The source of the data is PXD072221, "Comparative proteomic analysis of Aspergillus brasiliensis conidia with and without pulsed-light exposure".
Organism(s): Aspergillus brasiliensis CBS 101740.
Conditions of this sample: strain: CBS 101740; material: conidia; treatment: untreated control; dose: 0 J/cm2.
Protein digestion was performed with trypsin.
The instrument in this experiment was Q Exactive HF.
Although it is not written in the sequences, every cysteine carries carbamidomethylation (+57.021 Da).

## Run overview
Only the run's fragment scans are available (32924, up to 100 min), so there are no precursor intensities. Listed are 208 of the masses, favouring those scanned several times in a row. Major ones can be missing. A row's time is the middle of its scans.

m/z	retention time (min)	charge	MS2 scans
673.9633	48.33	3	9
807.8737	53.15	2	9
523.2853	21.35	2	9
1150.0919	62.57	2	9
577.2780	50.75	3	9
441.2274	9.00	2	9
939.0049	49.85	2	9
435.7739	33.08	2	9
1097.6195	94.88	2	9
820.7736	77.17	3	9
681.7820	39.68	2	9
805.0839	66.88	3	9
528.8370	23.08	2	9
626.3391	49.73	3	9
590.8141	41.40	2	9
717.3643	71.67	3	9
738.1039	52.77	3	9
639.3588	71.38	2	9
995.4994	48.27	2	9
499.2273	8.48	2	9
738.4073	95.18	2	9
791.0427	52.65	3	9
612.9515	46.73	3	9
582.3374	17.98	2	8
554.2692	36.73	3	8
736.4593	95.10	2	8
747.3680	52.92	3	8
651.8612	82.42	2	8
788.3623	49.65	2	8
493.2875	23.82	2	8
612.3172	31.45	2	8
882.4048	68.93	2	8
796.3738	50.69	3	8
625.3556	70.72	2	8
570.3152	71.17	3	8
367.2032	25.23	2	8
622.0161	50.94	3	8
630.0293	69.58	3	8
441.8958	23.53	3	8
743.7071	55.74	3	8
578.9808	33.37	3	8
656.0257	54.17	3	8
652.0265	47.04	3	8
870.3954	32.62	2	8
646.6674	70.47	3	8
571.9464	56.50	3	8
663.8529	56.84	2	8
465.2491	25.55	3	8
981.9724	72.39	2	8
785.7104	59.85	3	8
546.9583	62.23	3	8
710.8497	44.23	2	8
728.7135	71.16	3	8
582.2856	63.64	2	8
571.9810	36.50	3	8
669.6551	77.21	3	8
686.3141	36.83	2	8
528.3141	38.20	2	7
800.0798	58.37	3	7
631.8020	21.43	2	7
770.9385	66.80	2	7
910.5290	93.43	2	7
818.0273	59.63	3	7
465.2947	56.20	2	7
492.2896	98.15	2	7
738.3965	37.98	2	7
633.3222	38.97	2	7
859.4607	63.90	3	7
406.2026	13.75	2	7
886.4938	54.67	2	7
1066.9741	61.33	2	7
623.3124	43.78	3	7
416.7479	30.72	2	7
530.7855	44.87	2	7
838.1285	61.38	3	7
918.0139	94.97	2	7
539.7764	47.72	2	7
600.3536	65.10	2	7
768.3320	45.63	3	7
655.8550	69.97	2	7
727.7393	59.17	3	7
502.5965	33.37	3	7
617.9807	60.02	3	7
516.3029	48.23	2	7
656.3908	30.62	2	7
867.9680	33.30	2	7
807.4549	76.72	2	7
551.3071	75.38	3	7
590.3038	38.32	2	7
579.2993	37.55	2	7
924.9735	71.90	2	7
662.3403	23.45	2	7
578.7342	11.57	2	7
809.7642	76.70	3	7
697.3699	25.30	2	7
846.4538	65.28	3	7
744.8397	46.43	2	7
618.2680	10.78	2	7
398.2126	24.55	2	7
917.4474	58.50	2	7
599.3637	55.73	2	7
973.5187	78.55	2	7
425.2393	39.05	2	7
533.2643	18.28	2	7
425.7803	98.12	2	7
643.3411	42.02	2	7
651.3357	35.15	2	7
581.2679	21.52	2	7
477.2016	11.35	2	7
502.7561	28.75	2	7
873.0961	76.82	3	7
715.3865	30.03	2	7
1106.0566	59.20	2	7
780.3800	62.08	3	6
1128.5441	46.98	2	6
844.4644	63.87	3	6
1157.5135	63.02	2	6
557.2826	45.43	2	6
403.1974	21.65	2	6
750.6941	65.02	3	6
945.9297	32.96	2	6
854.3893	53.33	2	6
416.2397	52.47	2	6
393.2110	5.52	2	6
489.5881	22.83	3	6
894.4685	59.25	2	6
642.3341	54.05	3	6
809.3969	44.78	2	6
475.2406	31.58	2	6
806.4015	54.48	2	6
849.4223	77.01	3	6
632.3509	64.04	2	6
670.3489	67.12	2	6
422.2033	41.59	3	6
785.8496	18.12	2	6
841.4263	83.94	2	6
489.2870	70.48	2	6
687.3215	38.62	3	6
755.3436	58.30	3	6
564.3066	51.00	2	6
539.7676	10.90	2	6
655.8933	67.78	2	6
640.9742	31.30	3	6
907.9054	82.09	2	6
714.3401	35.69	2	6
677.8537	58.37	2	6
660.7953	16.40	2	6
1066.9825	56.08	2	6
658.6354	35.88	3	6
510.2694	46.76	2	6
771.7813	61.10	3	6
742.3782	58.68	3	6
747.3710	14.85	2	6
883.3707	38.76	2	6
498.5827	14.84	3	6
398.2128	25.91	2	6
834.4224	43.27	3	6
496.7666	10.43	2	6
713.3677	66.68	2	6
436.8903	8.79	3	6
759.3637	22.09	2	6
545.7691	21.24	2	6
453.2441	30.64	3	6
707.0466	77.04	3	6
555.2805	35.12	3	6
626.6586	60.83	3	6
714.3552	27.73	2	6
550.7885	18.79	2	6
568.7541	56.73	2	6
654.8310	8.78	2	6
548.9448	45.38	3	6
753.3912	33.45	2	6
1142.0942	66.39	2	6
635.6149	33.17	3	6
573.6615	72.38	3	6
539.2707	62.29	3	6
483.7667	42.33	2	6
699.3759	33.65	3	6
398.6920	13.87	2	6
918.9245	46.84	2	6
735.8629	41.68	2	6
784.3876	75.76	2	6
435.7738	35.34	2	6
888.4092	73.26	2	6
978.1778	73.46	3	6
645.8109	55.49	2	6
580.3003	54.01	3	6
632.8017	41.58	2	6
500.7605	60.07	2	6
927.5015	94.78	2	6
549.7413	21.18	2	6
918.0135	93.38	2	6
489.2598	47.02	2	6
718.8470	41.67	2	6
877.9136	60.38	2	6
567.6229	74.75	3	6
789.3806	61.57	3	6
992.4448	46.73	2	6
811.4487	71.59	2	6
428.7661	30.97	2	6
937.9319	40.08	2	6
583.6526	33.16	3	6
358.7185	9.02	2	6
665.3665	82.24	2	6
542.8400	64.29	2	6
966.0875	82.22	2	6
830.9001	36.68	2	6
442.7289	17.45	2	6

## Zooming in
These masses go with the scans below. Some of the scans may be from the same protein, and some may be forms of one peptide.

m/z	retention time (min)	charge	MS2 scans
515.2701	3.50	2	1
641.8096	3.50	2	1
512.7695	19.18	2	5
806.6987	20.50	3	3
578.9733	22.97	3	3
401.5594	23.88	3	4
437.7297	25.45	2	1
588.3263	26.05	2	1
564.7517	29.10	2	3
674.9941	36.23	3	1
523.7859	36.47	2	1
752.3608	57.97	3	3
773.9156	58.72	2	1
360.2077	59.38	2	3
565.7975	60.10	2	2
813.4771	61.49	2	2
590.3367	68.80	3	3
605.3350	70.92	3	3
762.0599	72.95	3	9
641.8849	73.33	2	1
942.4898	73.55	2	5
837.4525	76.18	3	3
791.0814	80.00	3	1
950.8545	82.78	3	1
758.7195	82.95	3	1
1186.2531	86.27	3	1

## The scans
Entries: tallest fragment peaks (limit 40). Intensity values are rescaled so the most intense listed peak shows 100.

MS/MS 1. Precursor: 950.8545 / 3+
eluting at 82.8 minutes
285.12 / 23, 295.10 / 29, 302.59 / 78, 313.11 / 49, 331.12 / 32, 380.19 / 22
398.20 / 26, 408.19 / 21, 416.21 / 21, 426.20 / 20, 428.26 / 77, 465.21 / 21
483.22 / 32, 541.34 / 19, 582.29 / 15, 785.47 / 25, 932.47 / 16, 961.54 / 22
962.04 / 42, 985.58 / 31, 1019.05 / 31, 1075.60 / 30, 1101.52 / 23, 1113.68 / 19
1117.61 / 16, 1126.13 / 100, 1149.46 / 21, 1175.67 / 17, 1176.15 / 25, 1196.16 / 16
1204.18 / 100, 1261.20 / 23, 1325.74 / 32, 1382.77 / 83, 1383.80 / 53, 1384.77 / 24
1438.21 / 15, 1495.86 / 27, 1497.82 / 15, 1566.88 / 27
Putative IDs:
#1 EGGSIGVTLDIQNALGPDKSIMLLPVGR [near certain, 99%]
Fragment matches:
b4-H2O: 313.11
b4: 331.12
internal GPDK: 398.20
b5-H2O: 426.20
y4: 428.26
b6-H2O: 483.22
y5: 541.34
b7-H2O: 582.29
y7: 785.47
y18++: 961.54
y18++ 13C: 962.04
y9: 985.58
y19++: 1019.05
y20++: 1075.60
y10: 1113.68
y21-NH3++: 1117.61
y21++: 1126.13
y22++: 1175.67
y23++: 1204.18
y12: 1325.74
y13: 1382.77
y14: 1495.86
y15: 1566.88

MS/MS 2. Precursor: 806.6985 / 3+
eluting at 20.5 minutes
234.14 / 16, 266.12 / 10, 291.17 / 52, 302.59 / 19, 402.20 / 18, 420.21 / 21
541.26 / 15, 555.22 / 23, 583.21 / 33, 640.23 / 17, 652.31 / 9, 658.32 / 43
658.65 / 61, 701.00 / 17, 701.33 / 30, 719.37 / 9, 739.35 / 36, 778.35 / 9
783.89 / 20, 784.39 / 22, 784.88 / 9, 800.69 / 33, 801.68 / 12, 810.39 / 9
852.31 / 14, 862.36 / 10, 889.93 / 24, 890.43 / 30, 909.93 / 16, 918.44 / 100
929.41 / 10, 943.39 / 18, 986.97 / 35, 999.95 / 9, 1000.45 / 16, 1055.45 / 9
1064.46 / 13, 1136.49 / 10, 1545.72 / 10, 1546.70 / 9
Putative IDs:
#1 SDDGAHGPDEKLDRDNYIQ[Deamidated]GSK [very likely, 90%]
#2 SDDGAHGPDEKLDRDN[Deamidated]YIQGSK [long shot, 5%]
The doubt is over which residue is modified.
Fragment matches, taking the likeliest candidate:
y2: 234.14
internal GAH: 266.12
y3: 291.17
y4-H2O: 402.20
y4: 420.21
y9++: 541.26
a6: 555.22
b6: 583.21
b7: 640.23
y19+++: 701.00
y19+++ 13C: 701.33
y12++: 719.37
y20+++: 739.35
y13++: 783.89
y13++ 13C: 784.39
parent-H2O+++: 800.69
y7: 810.39
b9: 852.31
y15++: 889.93
y15++ 13C: 890.43
y16-NH3++: 909.93
y16++: 918.44
b17++: 943.39
y17++: 986.97
b18++: 999.95
b18++ 13C: 1000.45
b19-H2O++: 1055.45
b19++: 1064.46
b21++: 1136.49

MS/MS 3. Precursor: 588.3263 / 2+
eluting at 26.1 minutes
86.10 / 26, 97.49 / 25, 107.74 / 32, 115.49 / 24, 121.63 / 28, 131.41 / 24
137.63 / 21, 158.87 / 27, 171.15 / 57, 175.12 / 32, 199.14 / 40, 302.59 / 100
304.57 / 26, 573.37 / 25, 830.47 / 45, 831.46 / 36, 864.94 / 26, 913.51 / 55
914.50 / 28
Putative IDs:
#1 VVM[Oxidation]QEVIVSR [near certain, 99%]
Fragment matches:
imm(L/I): 86.10
a2: 171.15
y1: 175.12
b2: 199.14
y5: 573.37
y7: 830.47
y8-CH4SO: 913.51
b8: 914.50

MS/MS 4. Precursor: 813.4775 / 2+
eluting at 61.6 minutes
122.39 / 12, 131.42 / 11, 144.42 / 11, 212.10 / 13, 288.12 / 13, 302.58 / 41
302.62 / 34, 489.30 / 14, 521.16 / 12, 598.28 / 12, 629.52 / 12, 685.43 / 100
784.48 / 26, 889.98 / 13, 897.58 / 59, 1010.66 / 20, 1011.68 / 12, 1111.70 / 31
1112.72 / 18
Putative IDs:
#1 VADTQTIIVPVGITAK [very likely, 90%]
Fragment matches:
internal ADT: 288.12
y5: 489.30
b6-H2O: 598.28
y7: 685.43
y8: 784.48
y9: 897.58
y10: 1010.66
y11: 1111.70

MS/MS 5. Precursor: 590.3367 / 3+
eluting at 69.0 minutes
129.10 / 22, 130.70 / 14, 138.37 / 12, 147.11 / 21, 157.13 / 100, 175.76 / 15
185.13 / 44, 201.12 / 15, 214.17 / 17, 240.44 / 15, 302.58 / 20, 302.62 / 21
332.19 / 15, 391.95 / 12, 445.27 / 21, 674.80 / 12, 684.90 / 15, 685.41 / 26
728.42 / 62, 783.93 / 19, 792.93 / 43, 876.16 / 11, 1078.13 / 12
Putative IDs:
#1 ALESPQ[Deamidated]RPFLAILGGAK [likely, 80%]
#2 none of these [long shot, 20%]
Fragment matches:
y1-H2O: 129.10
y1: 147.11
a2: 157.13
b2: 185.13
y2-NH3: 201.12
y4: 332.19
y5: 445.27
y13++: 684.90
y14++: 728.42
y15-H2O++: 783.93
y15++: 792.93

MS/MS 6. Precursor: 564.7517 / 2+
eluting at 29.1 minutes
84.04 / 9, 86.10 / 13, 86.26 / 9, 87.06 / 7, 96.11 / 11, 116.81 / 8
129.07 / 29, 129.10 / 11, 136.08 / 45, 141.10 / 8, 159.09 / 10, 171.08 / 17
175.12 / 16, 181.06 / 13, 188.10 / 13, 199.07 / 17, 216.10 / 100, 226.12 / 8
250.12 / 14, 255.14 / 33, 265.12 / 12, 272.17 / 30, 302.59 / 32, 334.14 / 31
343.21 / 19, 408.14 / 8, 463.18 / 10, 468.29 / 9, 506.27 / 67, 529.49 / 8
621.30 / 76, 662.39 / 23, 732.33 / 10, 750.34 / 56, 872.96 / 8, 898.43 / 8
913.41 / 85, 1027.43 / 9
Putative IDs:
#1 TNYEDYAPR [near certain, 99%]
Fragment matches:
imm(E-H2O): 84.04
imm(N): 87.06
imm(Y): 136.08
y1: 175.12
a2: 188.10
b2-NH3: 199.07
b2: 216.10
y2-NH3: 255.14
y2: 272.17
y3: 343.21
internal YED: 408.14
y4: 506.27
y5: 621.30
y6-H2O: 732.33
y6: 750.34
y7: 913.41

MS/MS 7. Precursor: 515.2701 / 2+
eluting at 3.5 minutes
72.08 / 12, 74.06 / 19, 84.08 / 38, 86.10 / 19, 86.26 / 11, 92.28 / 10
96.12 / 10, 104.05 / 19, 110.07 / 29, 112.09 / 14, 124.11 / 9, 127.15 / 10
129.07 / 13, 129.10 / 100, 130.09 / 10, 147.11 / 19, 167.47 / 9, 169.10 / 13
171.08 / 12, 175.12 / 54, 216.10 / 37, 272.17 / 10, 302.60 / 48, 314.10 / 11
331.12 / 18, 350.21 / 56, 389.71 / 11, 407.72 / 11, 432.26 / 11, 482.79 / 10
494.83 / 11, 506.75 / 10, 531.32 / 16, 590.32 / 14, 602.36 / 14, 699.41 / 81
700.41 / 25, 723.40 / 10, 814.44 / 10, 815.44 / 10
Putative IDs:
#1 TNDPAVKER [near certain, 99%]
Fragment matches:
imm(V): 72.08
a1: 74.06
imm(K-NH3): 84.08
imm(R-NH3): 112.09
internal PA: 169.10
y1: 175.12
b2: 216.10
b3-NH3: 314.10
b3: 331.12
y6++: 350.21
y7++: 407.72
y3: 432.26
parent-NH3++: 506.75
y4: 531.32
y5: 602.36
y6: 699.41
y7: 814.44
y7 13C: 815.44

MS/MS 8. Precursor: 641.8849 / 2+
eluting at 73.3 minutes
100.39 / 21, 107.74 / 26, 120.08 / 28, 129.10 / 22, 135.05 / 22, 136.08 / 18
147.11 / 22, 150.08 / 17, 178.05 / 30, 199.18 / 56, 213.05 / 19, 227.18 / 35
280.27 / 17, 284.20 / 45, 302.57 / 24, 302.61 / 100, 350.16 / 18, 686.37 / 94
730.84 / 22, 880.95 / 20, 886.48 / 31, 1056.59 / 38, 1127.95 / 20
Putative IDs:
#1 LLGITVPELEAK [very likely, 90%]
Fragment matches:
y1-H2O: 129.10
y1: 147.11
a2: 199.18
b2: 227.18
b3: 284.20
y6: 686.37
y8: 886.48
y10: 1056.59

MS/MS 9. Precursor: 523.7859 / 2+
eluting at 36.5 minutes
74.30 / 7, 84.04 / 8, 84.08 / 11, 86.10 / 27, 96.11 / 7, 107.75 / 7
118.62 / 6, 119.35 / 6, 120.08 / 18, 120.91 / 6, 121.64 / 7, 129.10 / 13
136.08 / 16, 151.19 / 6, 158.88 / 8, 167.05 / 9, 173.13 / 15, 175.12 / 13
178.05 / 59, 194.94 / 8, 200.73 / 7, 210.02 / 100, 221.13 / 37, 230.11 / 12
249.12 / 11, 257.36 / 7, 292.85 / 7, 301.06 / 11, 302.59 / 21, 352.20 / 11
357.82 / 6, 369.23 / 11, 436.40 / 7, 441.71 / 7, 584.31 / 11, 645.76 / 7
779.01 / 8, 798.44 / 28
Putative IDs:
#1 TFTLTNPPR [toss-up, 55%]
#2 none of these [toss-up, 45%]
Fragment matches:
imm(L/I): 86.10
imm(F): 120.08
y1: 175.12
a2: 221.13
b2: 249.12
y3-NH3: 352.20
y3: 369.23
y5: 584.31
y7: 798.44

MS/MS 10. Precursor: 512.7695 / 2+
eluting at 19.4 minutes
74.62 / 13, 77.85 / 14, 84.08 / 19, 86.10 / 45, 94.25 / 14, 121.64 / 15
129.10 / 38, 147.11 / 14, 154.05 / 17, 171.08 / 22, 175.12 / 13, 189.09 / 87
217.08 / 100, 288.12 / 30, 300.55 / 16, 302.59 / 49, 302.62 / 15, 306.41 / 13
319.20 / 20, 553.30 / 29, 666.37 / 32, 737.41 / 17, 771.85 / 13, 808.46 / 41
Putative IDs:
#1 SEAAIYATAK [near certain, 99%]
Fragment matches:
imm(K-NH3): 84.08
imm(L/I): 86.10
y1-H2O: 129.10
y1: 147.11
a2: 189.09
b2: 217.08
b3: 288.12
y3: 319.20
y5: 553.30
y6: 666.37
y7: 737.41
y8: 808.46

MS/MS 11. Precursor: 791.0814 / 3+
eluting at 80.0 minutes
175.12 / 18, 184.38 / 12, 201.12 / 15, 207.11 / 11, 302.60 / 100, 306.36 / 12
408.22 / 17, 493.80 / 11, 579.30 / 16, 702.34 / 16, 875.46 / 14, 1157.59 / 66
Putative IDs:
#1 QEYPALLASLQPGQATSVLNDR [toss-up, 60%]
#2 none of these [toss-up, 40%]
Fragment matches:
y1: 175.12
internal SL: 201.12
y11++: 579.30
b6: 702.34
y8: 875.46
y11: 1157.59

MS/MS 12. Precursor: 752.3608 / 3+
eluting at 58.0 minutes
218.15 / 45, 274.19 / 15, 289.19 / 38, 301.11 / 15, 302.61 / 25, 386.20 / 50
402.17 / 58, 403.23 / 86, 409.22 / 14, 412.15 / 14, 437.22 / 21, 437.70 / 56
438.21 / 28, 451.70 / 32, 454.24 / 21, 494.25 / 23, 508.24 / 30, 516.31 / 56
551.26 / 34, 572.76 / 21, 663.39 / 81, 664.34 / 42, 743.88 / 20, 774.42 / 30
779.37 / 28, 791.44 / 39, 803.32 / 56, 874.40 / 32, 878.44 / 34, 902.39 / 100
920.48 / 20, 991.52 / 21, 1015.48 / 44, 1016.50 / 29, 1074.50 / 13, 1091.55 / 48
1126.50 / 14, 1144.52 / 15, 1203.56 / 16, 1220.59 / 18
Putative IDs: unknown

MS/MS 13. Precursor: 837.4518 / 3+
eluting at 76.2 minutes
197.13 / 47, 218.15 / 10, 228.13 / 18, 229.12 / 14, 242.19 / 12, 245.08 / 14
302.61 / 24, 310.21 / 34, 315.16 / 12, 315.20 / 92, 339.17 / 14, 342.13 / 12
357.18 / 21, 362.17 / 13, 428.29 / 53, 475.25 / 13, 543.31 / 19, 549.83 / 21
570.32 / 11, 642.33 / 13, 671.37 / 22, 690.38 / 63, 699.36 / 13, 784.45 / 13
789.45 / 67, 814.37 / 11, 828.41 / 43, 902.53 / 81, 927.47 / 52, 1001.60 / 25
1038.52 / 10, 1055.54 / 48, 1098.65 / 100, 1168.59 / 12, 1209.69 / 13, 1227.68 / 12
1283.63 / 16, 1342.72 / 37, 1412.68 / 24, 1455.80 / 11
Putative IDs:
#1 LKEAGAEEVQIDEPVLVFDLPAK [near certain, 99%]
Fragment matches:
internal PV: 197.13
y2: 218.15
internal VQ: 228.13
internal EV: 229.12
b2: 242.19
internal DE: 245.08
internal PVL: 310.21
y3: 315.20
internal EVQ-H2O: 339.17
internal DEP: 342.13
internal EVQ: 357.18
internal VFD: 362.17
y4: 428.29
internal LVFD: 475.25
y5: 543.31
y10++: 549.83
b6: 570.32
b12++: 642.33
a7: 671.37
y6: 690.38
b7: 699.36
y7: 789.45
b8: 828.41
y8: 902.53
b9: 927.47
y9: 1001.60
b10-NH3: 1038.52
b10: 1055.54
y10: 1098.65
y11-H2O: 1209.69
y11: 1227.68
b12: 1283.63
y12: 1342.72
b13: 1412.68
y13: 1455.80

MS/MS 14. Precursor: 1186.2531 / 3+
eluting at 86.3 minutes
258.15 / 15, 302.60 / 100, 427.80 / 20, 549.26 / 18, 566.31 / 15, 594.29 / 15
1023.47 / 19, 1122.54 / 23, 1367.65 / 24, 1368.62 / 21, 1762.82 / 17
Putative IDs:
#1 AFFDLLNGPSANFDAVLGHEGFLVGAEGGYDVQK as its M+2 isotope [toss-up, 50%]
#2 AFFDLLN[Deamidated]GPSANFDAVLGHEGFLVGAEGGYDVQK as its M+1 isotope [long shot, 5%]
#3 none of these [toss-up, 45%]
The extra dalton could be deamidation or an isotope peak.
Fragment matches, taking the likeliest candidate:
b5: 594.29
y10: 1023.47
y27++: 1367.65
y17: 1762.82

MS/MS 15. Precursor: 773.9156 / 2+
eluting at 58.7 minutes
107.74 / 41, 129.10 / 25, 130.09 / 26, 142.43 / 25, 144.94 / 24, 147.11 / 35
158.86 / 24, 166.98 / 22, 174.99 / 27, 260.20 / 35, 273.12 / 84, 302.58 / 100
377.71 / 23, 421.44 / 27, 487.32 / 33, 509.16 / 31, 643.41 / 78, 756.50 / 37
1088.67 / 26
Putative IDs:
#1 TGNFDQQLGVNIIK [very likely, 90%]
Fragment matches:
y1-H2O: 129.10
y1-NH3: 130.09
y1: 147.11
y2: 260.20
b3: 273.12
y4: 487.32
y6: 643.41
y7: 756.50

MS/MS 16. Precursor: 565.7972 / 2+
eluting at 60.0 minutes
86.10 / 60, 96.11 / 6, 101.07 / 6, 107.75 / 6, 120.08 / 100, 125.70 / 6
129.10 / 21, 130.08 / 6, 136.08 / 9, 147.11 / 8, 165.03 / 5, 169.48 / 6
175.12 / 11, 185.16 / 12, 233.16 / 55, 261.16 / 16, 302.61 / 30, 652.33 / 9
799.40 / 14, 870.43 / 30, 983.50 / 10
Putative IDs: no confident match

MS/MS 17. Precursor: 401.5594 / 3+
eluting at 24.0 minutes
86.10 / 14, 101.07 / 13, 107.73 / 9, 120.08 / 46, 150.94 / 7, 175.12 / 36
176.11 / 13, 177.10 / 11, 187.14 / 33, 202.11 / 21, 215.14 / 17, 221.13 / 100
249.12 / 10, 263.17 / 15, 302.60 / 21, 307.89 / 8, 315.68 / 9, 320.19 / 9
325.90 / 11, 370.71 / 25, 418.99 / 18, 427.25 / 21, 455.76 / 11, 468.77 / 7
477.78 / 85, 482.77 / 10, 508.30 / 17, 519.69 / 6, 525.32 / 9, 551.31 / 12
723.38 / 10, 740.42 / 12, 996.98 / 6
Putative IDs:
#1 TFTLTNPPRR [near certain, 99%]
Fragment matches:
imm(L/I): 86.10
imm(F): 120.08
y1: 175.12
internal TL-CO: 187.14
internal TL: 215.14
a2: 221.13
b2: 249.12
y4++: 263.17
y5++: 320.19
y6++: 370.71
y7++: 427.25
y8-H2O++: 468.77
y8++: 477.78
y4-NH3: 508.30
y4: 525.32
y9++: 551.31
y6-NH3: 723.38
y6: 740.42

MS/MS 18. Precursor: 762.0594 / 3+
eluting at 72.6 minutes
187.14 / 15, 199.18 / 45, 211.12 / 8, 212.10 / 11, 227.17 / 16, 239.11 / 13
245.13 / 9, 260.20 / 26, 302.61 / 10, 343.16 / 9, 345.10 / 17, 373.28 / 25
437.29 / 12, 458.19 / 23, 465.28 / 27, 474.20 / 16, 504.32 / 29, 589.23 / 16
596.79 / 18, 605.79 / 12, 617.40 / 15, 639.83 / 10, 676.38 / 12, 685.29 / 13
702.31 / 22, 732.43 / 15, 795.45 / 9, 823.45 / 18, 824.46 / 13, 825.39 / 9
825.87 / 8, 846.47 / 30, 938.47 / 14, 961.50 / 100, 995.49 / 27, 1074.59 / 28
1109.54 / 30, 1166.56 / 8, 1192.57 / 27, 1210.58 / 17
Putative IDs:
#1 IITHPNFNGNTLDNDIMLIK as its M+1 isotope [very likely, 90%]
Fragment matches:
y3++: 187.14
a2: 199.18
internal TH-CO: 211.12
internal PN: 212.10
b2: 227.17
internal TH: 239.11
internal IM: 245.13
y2: 260.20
internal LDN: 343.16
internal DND: 345.10
y3: 373.28
a4: 437.29
internal LDND: 458.19
b4: 465.28
internal NDIM: 474.20
y4: 504.32
b11-NH3++: 596.79
y5: 617.40
b6: 676.38
y6: 732.43
a7: 795.45
b7: 823.45
y7: 846.47
y8: 961.50
y9: 1074.59
b11-NH3: 1192.57

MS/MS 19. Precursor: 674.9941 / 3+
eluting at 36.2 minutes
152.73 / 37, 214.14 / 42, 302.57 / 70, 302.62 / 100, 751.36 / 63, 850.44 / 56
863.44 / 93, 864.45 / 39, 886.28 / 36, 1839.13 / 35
Putative IDs:
#1 EVAHATAAVM[Oxidation]YPNTGATFR [toss-up, 60%]
#2 none of these [toss-up, 40%]
Fragment matches:
b8: 751.36
b9: 850.44
y8: 863.44

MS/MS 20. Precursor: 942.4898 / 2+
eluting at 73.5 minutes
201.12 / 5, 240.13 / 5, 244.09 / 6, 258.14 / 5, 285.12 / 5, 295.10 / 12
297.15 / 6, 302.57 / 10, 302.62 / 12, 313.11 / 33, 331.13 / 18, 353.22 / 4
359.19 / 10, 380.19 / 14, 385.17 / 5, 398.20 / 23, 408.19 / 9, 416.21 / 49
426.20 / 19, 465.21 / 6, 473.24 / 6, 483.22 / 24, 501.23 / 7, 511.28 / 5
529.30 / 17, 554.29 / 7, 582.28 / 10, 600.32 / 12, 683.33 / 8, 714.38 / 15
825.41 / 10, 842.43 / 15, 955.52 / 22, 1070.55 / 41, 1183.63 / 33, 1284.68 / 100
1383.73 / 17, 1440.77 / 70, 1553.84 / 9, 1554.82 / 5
Putative IDs:
#1 EGGSIGVTLDIQNALGPDK [near certain, 99%]
Fragment matches:
internal SI: 201.12
internal GSI-H2O: 240.13
b3: 244.09
internal GSI: 258.14
b4-H2O: 313.11
b4: 331.13
y3: 359.19
y4-H2O: 398.20
y4: 416.21
b5-H2O: 426.20
b6-H2O: 483.22
b6: 501.23
y5-H2O: 511.28
y5: 529.30
b7-H2O: 582.28
y6: 600.32
b8-H2O: 683.33
y7: 714.38
y8-NH3: 825.41
y8: 842.43
y9: 955.52
y10: 1070.55
y11: 1183.63
y12: 1284.68
y13: 1383.73
y14: 1440.77
y15: 1553.84

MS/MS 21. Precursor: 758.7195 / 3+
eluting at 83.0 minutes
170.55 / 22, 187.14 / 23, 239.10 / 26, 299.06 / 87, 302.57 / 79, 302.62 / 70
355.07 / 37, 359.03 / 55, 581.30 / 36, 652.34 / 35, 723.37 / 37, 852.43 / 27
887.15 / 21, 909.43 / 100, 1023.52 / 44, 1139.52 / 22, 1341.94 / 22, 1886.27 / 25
Putative IDs:
#1 TIGLDQYGYGALLGEAAFTSAR [very likely, 90%]
Fragment matches:
a2: 187.14
y5: 581.30
y6: 652.34
y7: 723.37
y8: 852.43
y9: 909.43
b11: 1139.52

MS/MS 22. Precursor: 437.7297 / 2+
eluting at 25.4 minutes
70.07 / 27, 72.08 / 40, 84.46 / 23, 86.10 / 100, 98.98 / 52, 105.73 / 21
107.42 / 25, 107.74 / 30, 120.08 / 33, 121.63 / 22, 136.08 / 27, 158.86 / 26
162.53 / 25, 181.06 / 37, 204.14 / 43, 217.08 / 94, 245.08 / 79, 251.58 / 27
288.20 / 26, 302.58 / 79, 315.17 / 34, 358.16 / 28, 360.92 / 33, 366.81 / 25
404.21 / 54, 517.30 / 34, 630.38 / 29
Putative IDs:
#1 DELLAEGK [near certain, 98%]
Fragment matches:
imm(L/I): 86.10
y2: 204.14
a2: 217.08
b2: 245.08
y3-H2O: 315.17
b3: 358.16
y4: 404.21
y5: 517.30
y6: 630.38

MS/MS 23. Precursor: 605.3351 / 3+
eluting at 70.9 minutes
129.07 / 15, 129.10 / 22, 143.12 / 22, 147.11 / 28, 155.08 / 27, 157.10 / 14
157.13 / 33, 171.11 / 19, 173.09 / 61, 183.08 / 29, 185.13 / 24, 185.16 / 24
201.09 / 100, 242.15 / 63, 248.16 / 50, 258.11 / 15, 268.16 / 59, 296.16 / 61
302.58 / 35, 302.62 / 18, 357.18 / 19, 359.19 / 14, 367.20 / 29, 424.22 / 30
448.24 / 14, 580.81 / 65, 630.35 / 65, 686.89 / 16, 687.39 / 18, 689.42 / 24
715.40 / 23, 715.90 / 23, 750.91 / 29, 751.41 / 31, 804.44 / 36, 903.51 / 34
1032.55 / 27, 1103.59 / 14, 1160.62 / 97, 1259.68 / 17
Putative IDs:
#1 EAIAGLVGAEVDKLAETK [near certain, 99%]
Fragment matches:
internal AG: 129.07
y1-H2O: 129.10
internal GL-CO: 143.12
y1: 147.11
internal VG: 157.10
internal AI-CO: 157.13
internal GL: 171.11
a2: 173.09
b2-H2O: 183.08
internal AI: 185.13
b2: 201.09
internal IAG: 242.15
y2: 248.16
internal GAE: 258.11
b3-H2O: 296.16
internal VGAE: 357.18
y3-H2O: 359.19
b4-H2O: 367.20
b5-H2O: 424.22
y4: 448.24
y11++: 580.81
y12++: 630.35
y13++: 686.89
y13++ 13C: 687.39
y6: 689.42
y14++: 715.40
y14++ 13C: 715.90
y15++: 750.91
y15++ 13C: 751.41
y7: 804.44
y8: 903.51
y9: 1032.55
y10: 1103.59
y11: 1160.62
y12: 1259.68

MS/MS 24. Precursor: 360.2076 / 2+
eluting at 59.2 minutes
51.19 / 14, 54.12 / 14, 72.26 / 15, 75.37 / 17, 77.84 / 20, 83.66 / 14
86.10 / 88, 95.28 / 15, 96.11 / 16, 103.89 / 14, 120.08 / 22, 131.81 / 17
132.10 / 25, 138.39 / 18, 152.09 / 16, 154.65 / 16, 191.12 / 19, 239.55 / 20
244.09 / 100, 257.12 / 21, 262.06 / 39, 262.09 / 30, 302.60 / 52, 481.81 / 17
Putative IDs: no confident match

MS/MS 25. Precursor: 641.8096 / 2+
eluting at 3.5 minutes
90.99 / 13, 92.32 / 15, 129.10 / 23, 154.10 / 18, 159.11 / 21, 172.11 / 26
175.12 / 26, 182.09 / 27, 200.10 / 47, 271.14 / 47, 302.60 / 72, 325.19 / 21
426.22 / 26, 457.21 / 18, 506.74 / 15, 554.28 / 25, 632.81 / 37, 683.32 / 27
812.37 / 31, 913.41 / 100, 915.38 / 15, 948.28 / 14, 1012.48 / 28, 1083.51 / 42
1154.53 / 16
Putative IDs:
#1 QAAVTEEQHNR [near certain, 99%]
Fragment matches:
a2: 172.11
y1: 175.12
b2-H2O: 182.09
b2: 200.10
b3: 271.14
y3: 426.22
y7++: 457.21
y8++: 506.74
y4: 554.28
parent-H2O++: 632.81
y5: 683.32
y6: 812.37
y7: 913.41
y8: 1012.48
y9: 1083.51

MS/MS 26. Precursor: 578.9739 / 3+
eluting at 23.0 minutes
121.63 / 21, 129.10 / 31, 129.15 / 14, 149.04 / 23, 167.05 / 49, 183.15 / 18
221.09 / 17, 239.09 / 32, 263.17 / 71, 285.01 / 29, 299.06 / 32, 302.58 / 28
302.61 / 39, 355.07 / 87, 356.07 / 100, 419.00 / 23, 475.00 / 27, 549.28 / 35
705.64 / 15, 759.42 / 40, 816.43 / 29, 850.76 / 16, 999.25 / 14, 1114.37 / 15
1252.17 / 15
Putative IDs:
#1 KPM[Oxidation]KGM[Oxidation]LTGPITCLR [toss-up, 60%]
#2 none of these [toss-up, 40%]
Fragment matches:
y4: 549.28
y6: 759.42
y7: 816.43

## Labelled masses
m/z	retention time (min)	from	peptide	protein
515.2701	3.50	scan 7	TNDPAVKER	5-methyltetrahydropteroyltriglutamate--homocysteine S-methyltransferase (A0A1L9UI03)
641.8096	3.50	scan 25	QAAVTEEQHNR	5-methyltetrahydropteroyltriglutamate--homocysteine S-methyltransferase (A0A1L9UI03)
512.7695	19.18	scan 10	SEAAIYATAK	Peptidase M20 dimerisation domain-containing protein (A0A1L9U3D3)
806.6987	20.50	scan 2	SDDGAHGPDEKLDRDNYIQ[Deamidated]GSK (site uncertain)	Peptidase M20 dimerisation domain-containing protein (A0A1L9U3D3)
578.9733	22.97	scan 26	KPM[Oxidation]KGM[Oxidation]LTGPITCLR (uncertain)	5-methyltetrahydropteroyltriglutamate--homocysteine S-methyltransferase (A0A1L9UI03), if the peptide is right
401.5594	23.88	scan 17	TFTLTNPPRR	Multicopper oxidase (A0A1L9UEW8)
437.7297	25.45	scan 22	DELLAEGK	5-methyltetrahydropteroyltriglutamate--homocysteine S-methyltransferase (A0A1L9UI03)
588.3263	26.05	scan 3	VVM[Oxidation]QEVIVSR	L-tyrosine decarboxylase C-terminal domain-containing protein (A0A1L9V2J7)
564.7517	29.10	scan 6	TNYEDYAPR	Multicopper oxidase (A0A1L9UEW8)
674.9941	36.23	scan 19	EVAHATAAVM[Oxidation]YPNTGATFR (uncertain)	MHD domain-containing protein (A0A1L9UPM9), if the peptide is right
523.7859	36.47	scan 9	TFTLTNPPR (uncertain)	Multicopper oxidase (A0A1L9UEW8), if the peptide is right
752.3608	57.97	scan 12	no label	-
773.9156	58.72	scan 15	TGNFDQQLGVNIIK	Heat shock protein 60 (A0A1L9U6L5)
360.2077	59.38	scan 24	no label	-
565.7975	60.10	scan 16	no label	-
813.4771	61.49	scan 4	VADTQTIIVPVGITAK	proline--tRNA ligase (A0A1L9U5D7)
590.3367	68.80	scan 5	ALESPQ[Deamidated]RPFLAILGGAK (uncertain)	Phosphoglycerate kinase (A0A1L9UQT3), if the peptide is right
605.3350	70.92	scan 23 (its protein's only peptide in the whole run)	EAIAGLVGAEVDKLAETK	CipC-like antibiotic response protein (A0A1L9ULB4) (rests on one peptide)
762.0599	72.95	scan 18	IITHPNFNGNTLDNDIMLIK as its M+1 isotope	Trypsin (P00761) of Sus scrofa, a contaminant
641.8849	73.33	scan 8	LLGITVPELEAK	Galactokinase (A0A1L9UJQ8)
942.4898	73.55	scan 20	EGGSIGVTLDIQNALGPDK	Peptidase M20 dimerisation domain-containing protein (A0A1L9U3D3)
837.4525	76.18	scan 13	LKEAGAEEVQIDEPVLVFDLPAK	5-methyltetrahydropteroyltriglutamate--homocysteine S-methyltransferase (A0A1L9UI03)
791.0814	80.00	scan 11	QEYPALLASLQPGQATSVLNDR (uncertain)	MHD domain-containing protein (A0A1L9UPM9), if the peptide is right
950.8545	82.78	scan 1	EGGSIGVTLDIQNALGPDKSIMLLPVGR	Peptidase M20 dimerisation domain-containing protein (A0A1L9U3D3)
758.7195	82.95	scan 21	TIGLDQYGYGALLGEAAFTSAR	L-tyrosine decarboxylase C-terminal domain-containing protein (A0A1L9V2J7)
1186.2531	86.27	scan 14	AFFDLLNGPSANFDAVLGHEGFLVGAEGGYDVQK as its M+2 isotope (uncertain)	Mitochondrial outer membrane protein porin (A0A1L9UIC0), if the peptide is right

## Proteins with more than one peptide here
- Scans 1, 2, 10 and 20: 4 peptides of Peptidase M20 dimerisation domain-containing protein (ASPBRDRAFT_164186, A0A1L9U3D3). These scans cover residues 260-269 and 382-431 of its 443 residues.
- Scans 3 and 21: 2 peptides of L-tyrosine decarboxylase C-terminal domain-containing protein (ASPBRDRAFT_71362, A0A1L9V2J7). These scans cover residues 491-512 and 699-708 of its 1053 residues.
- Scans 6 and 17: 2 peptides of Multicopper oxidase (ASPBRDRAFT_197903, A0A1L9UEW8). These scans cover residues 133-141 and 616-625 of its 716 residues. Scan 9 may belong here too.
- Scans 7, 13, 22 and 25: 4 peptides of 5-methyltetrahydropteroyltriglutamate--homocysteine S-methyltransferase (ASPBRDRAFT_31046, A0A1L9UI03). These scans cover residues 33-40, 204-226 and 404-423 of its 774 residues. Scan 26 may belong here too.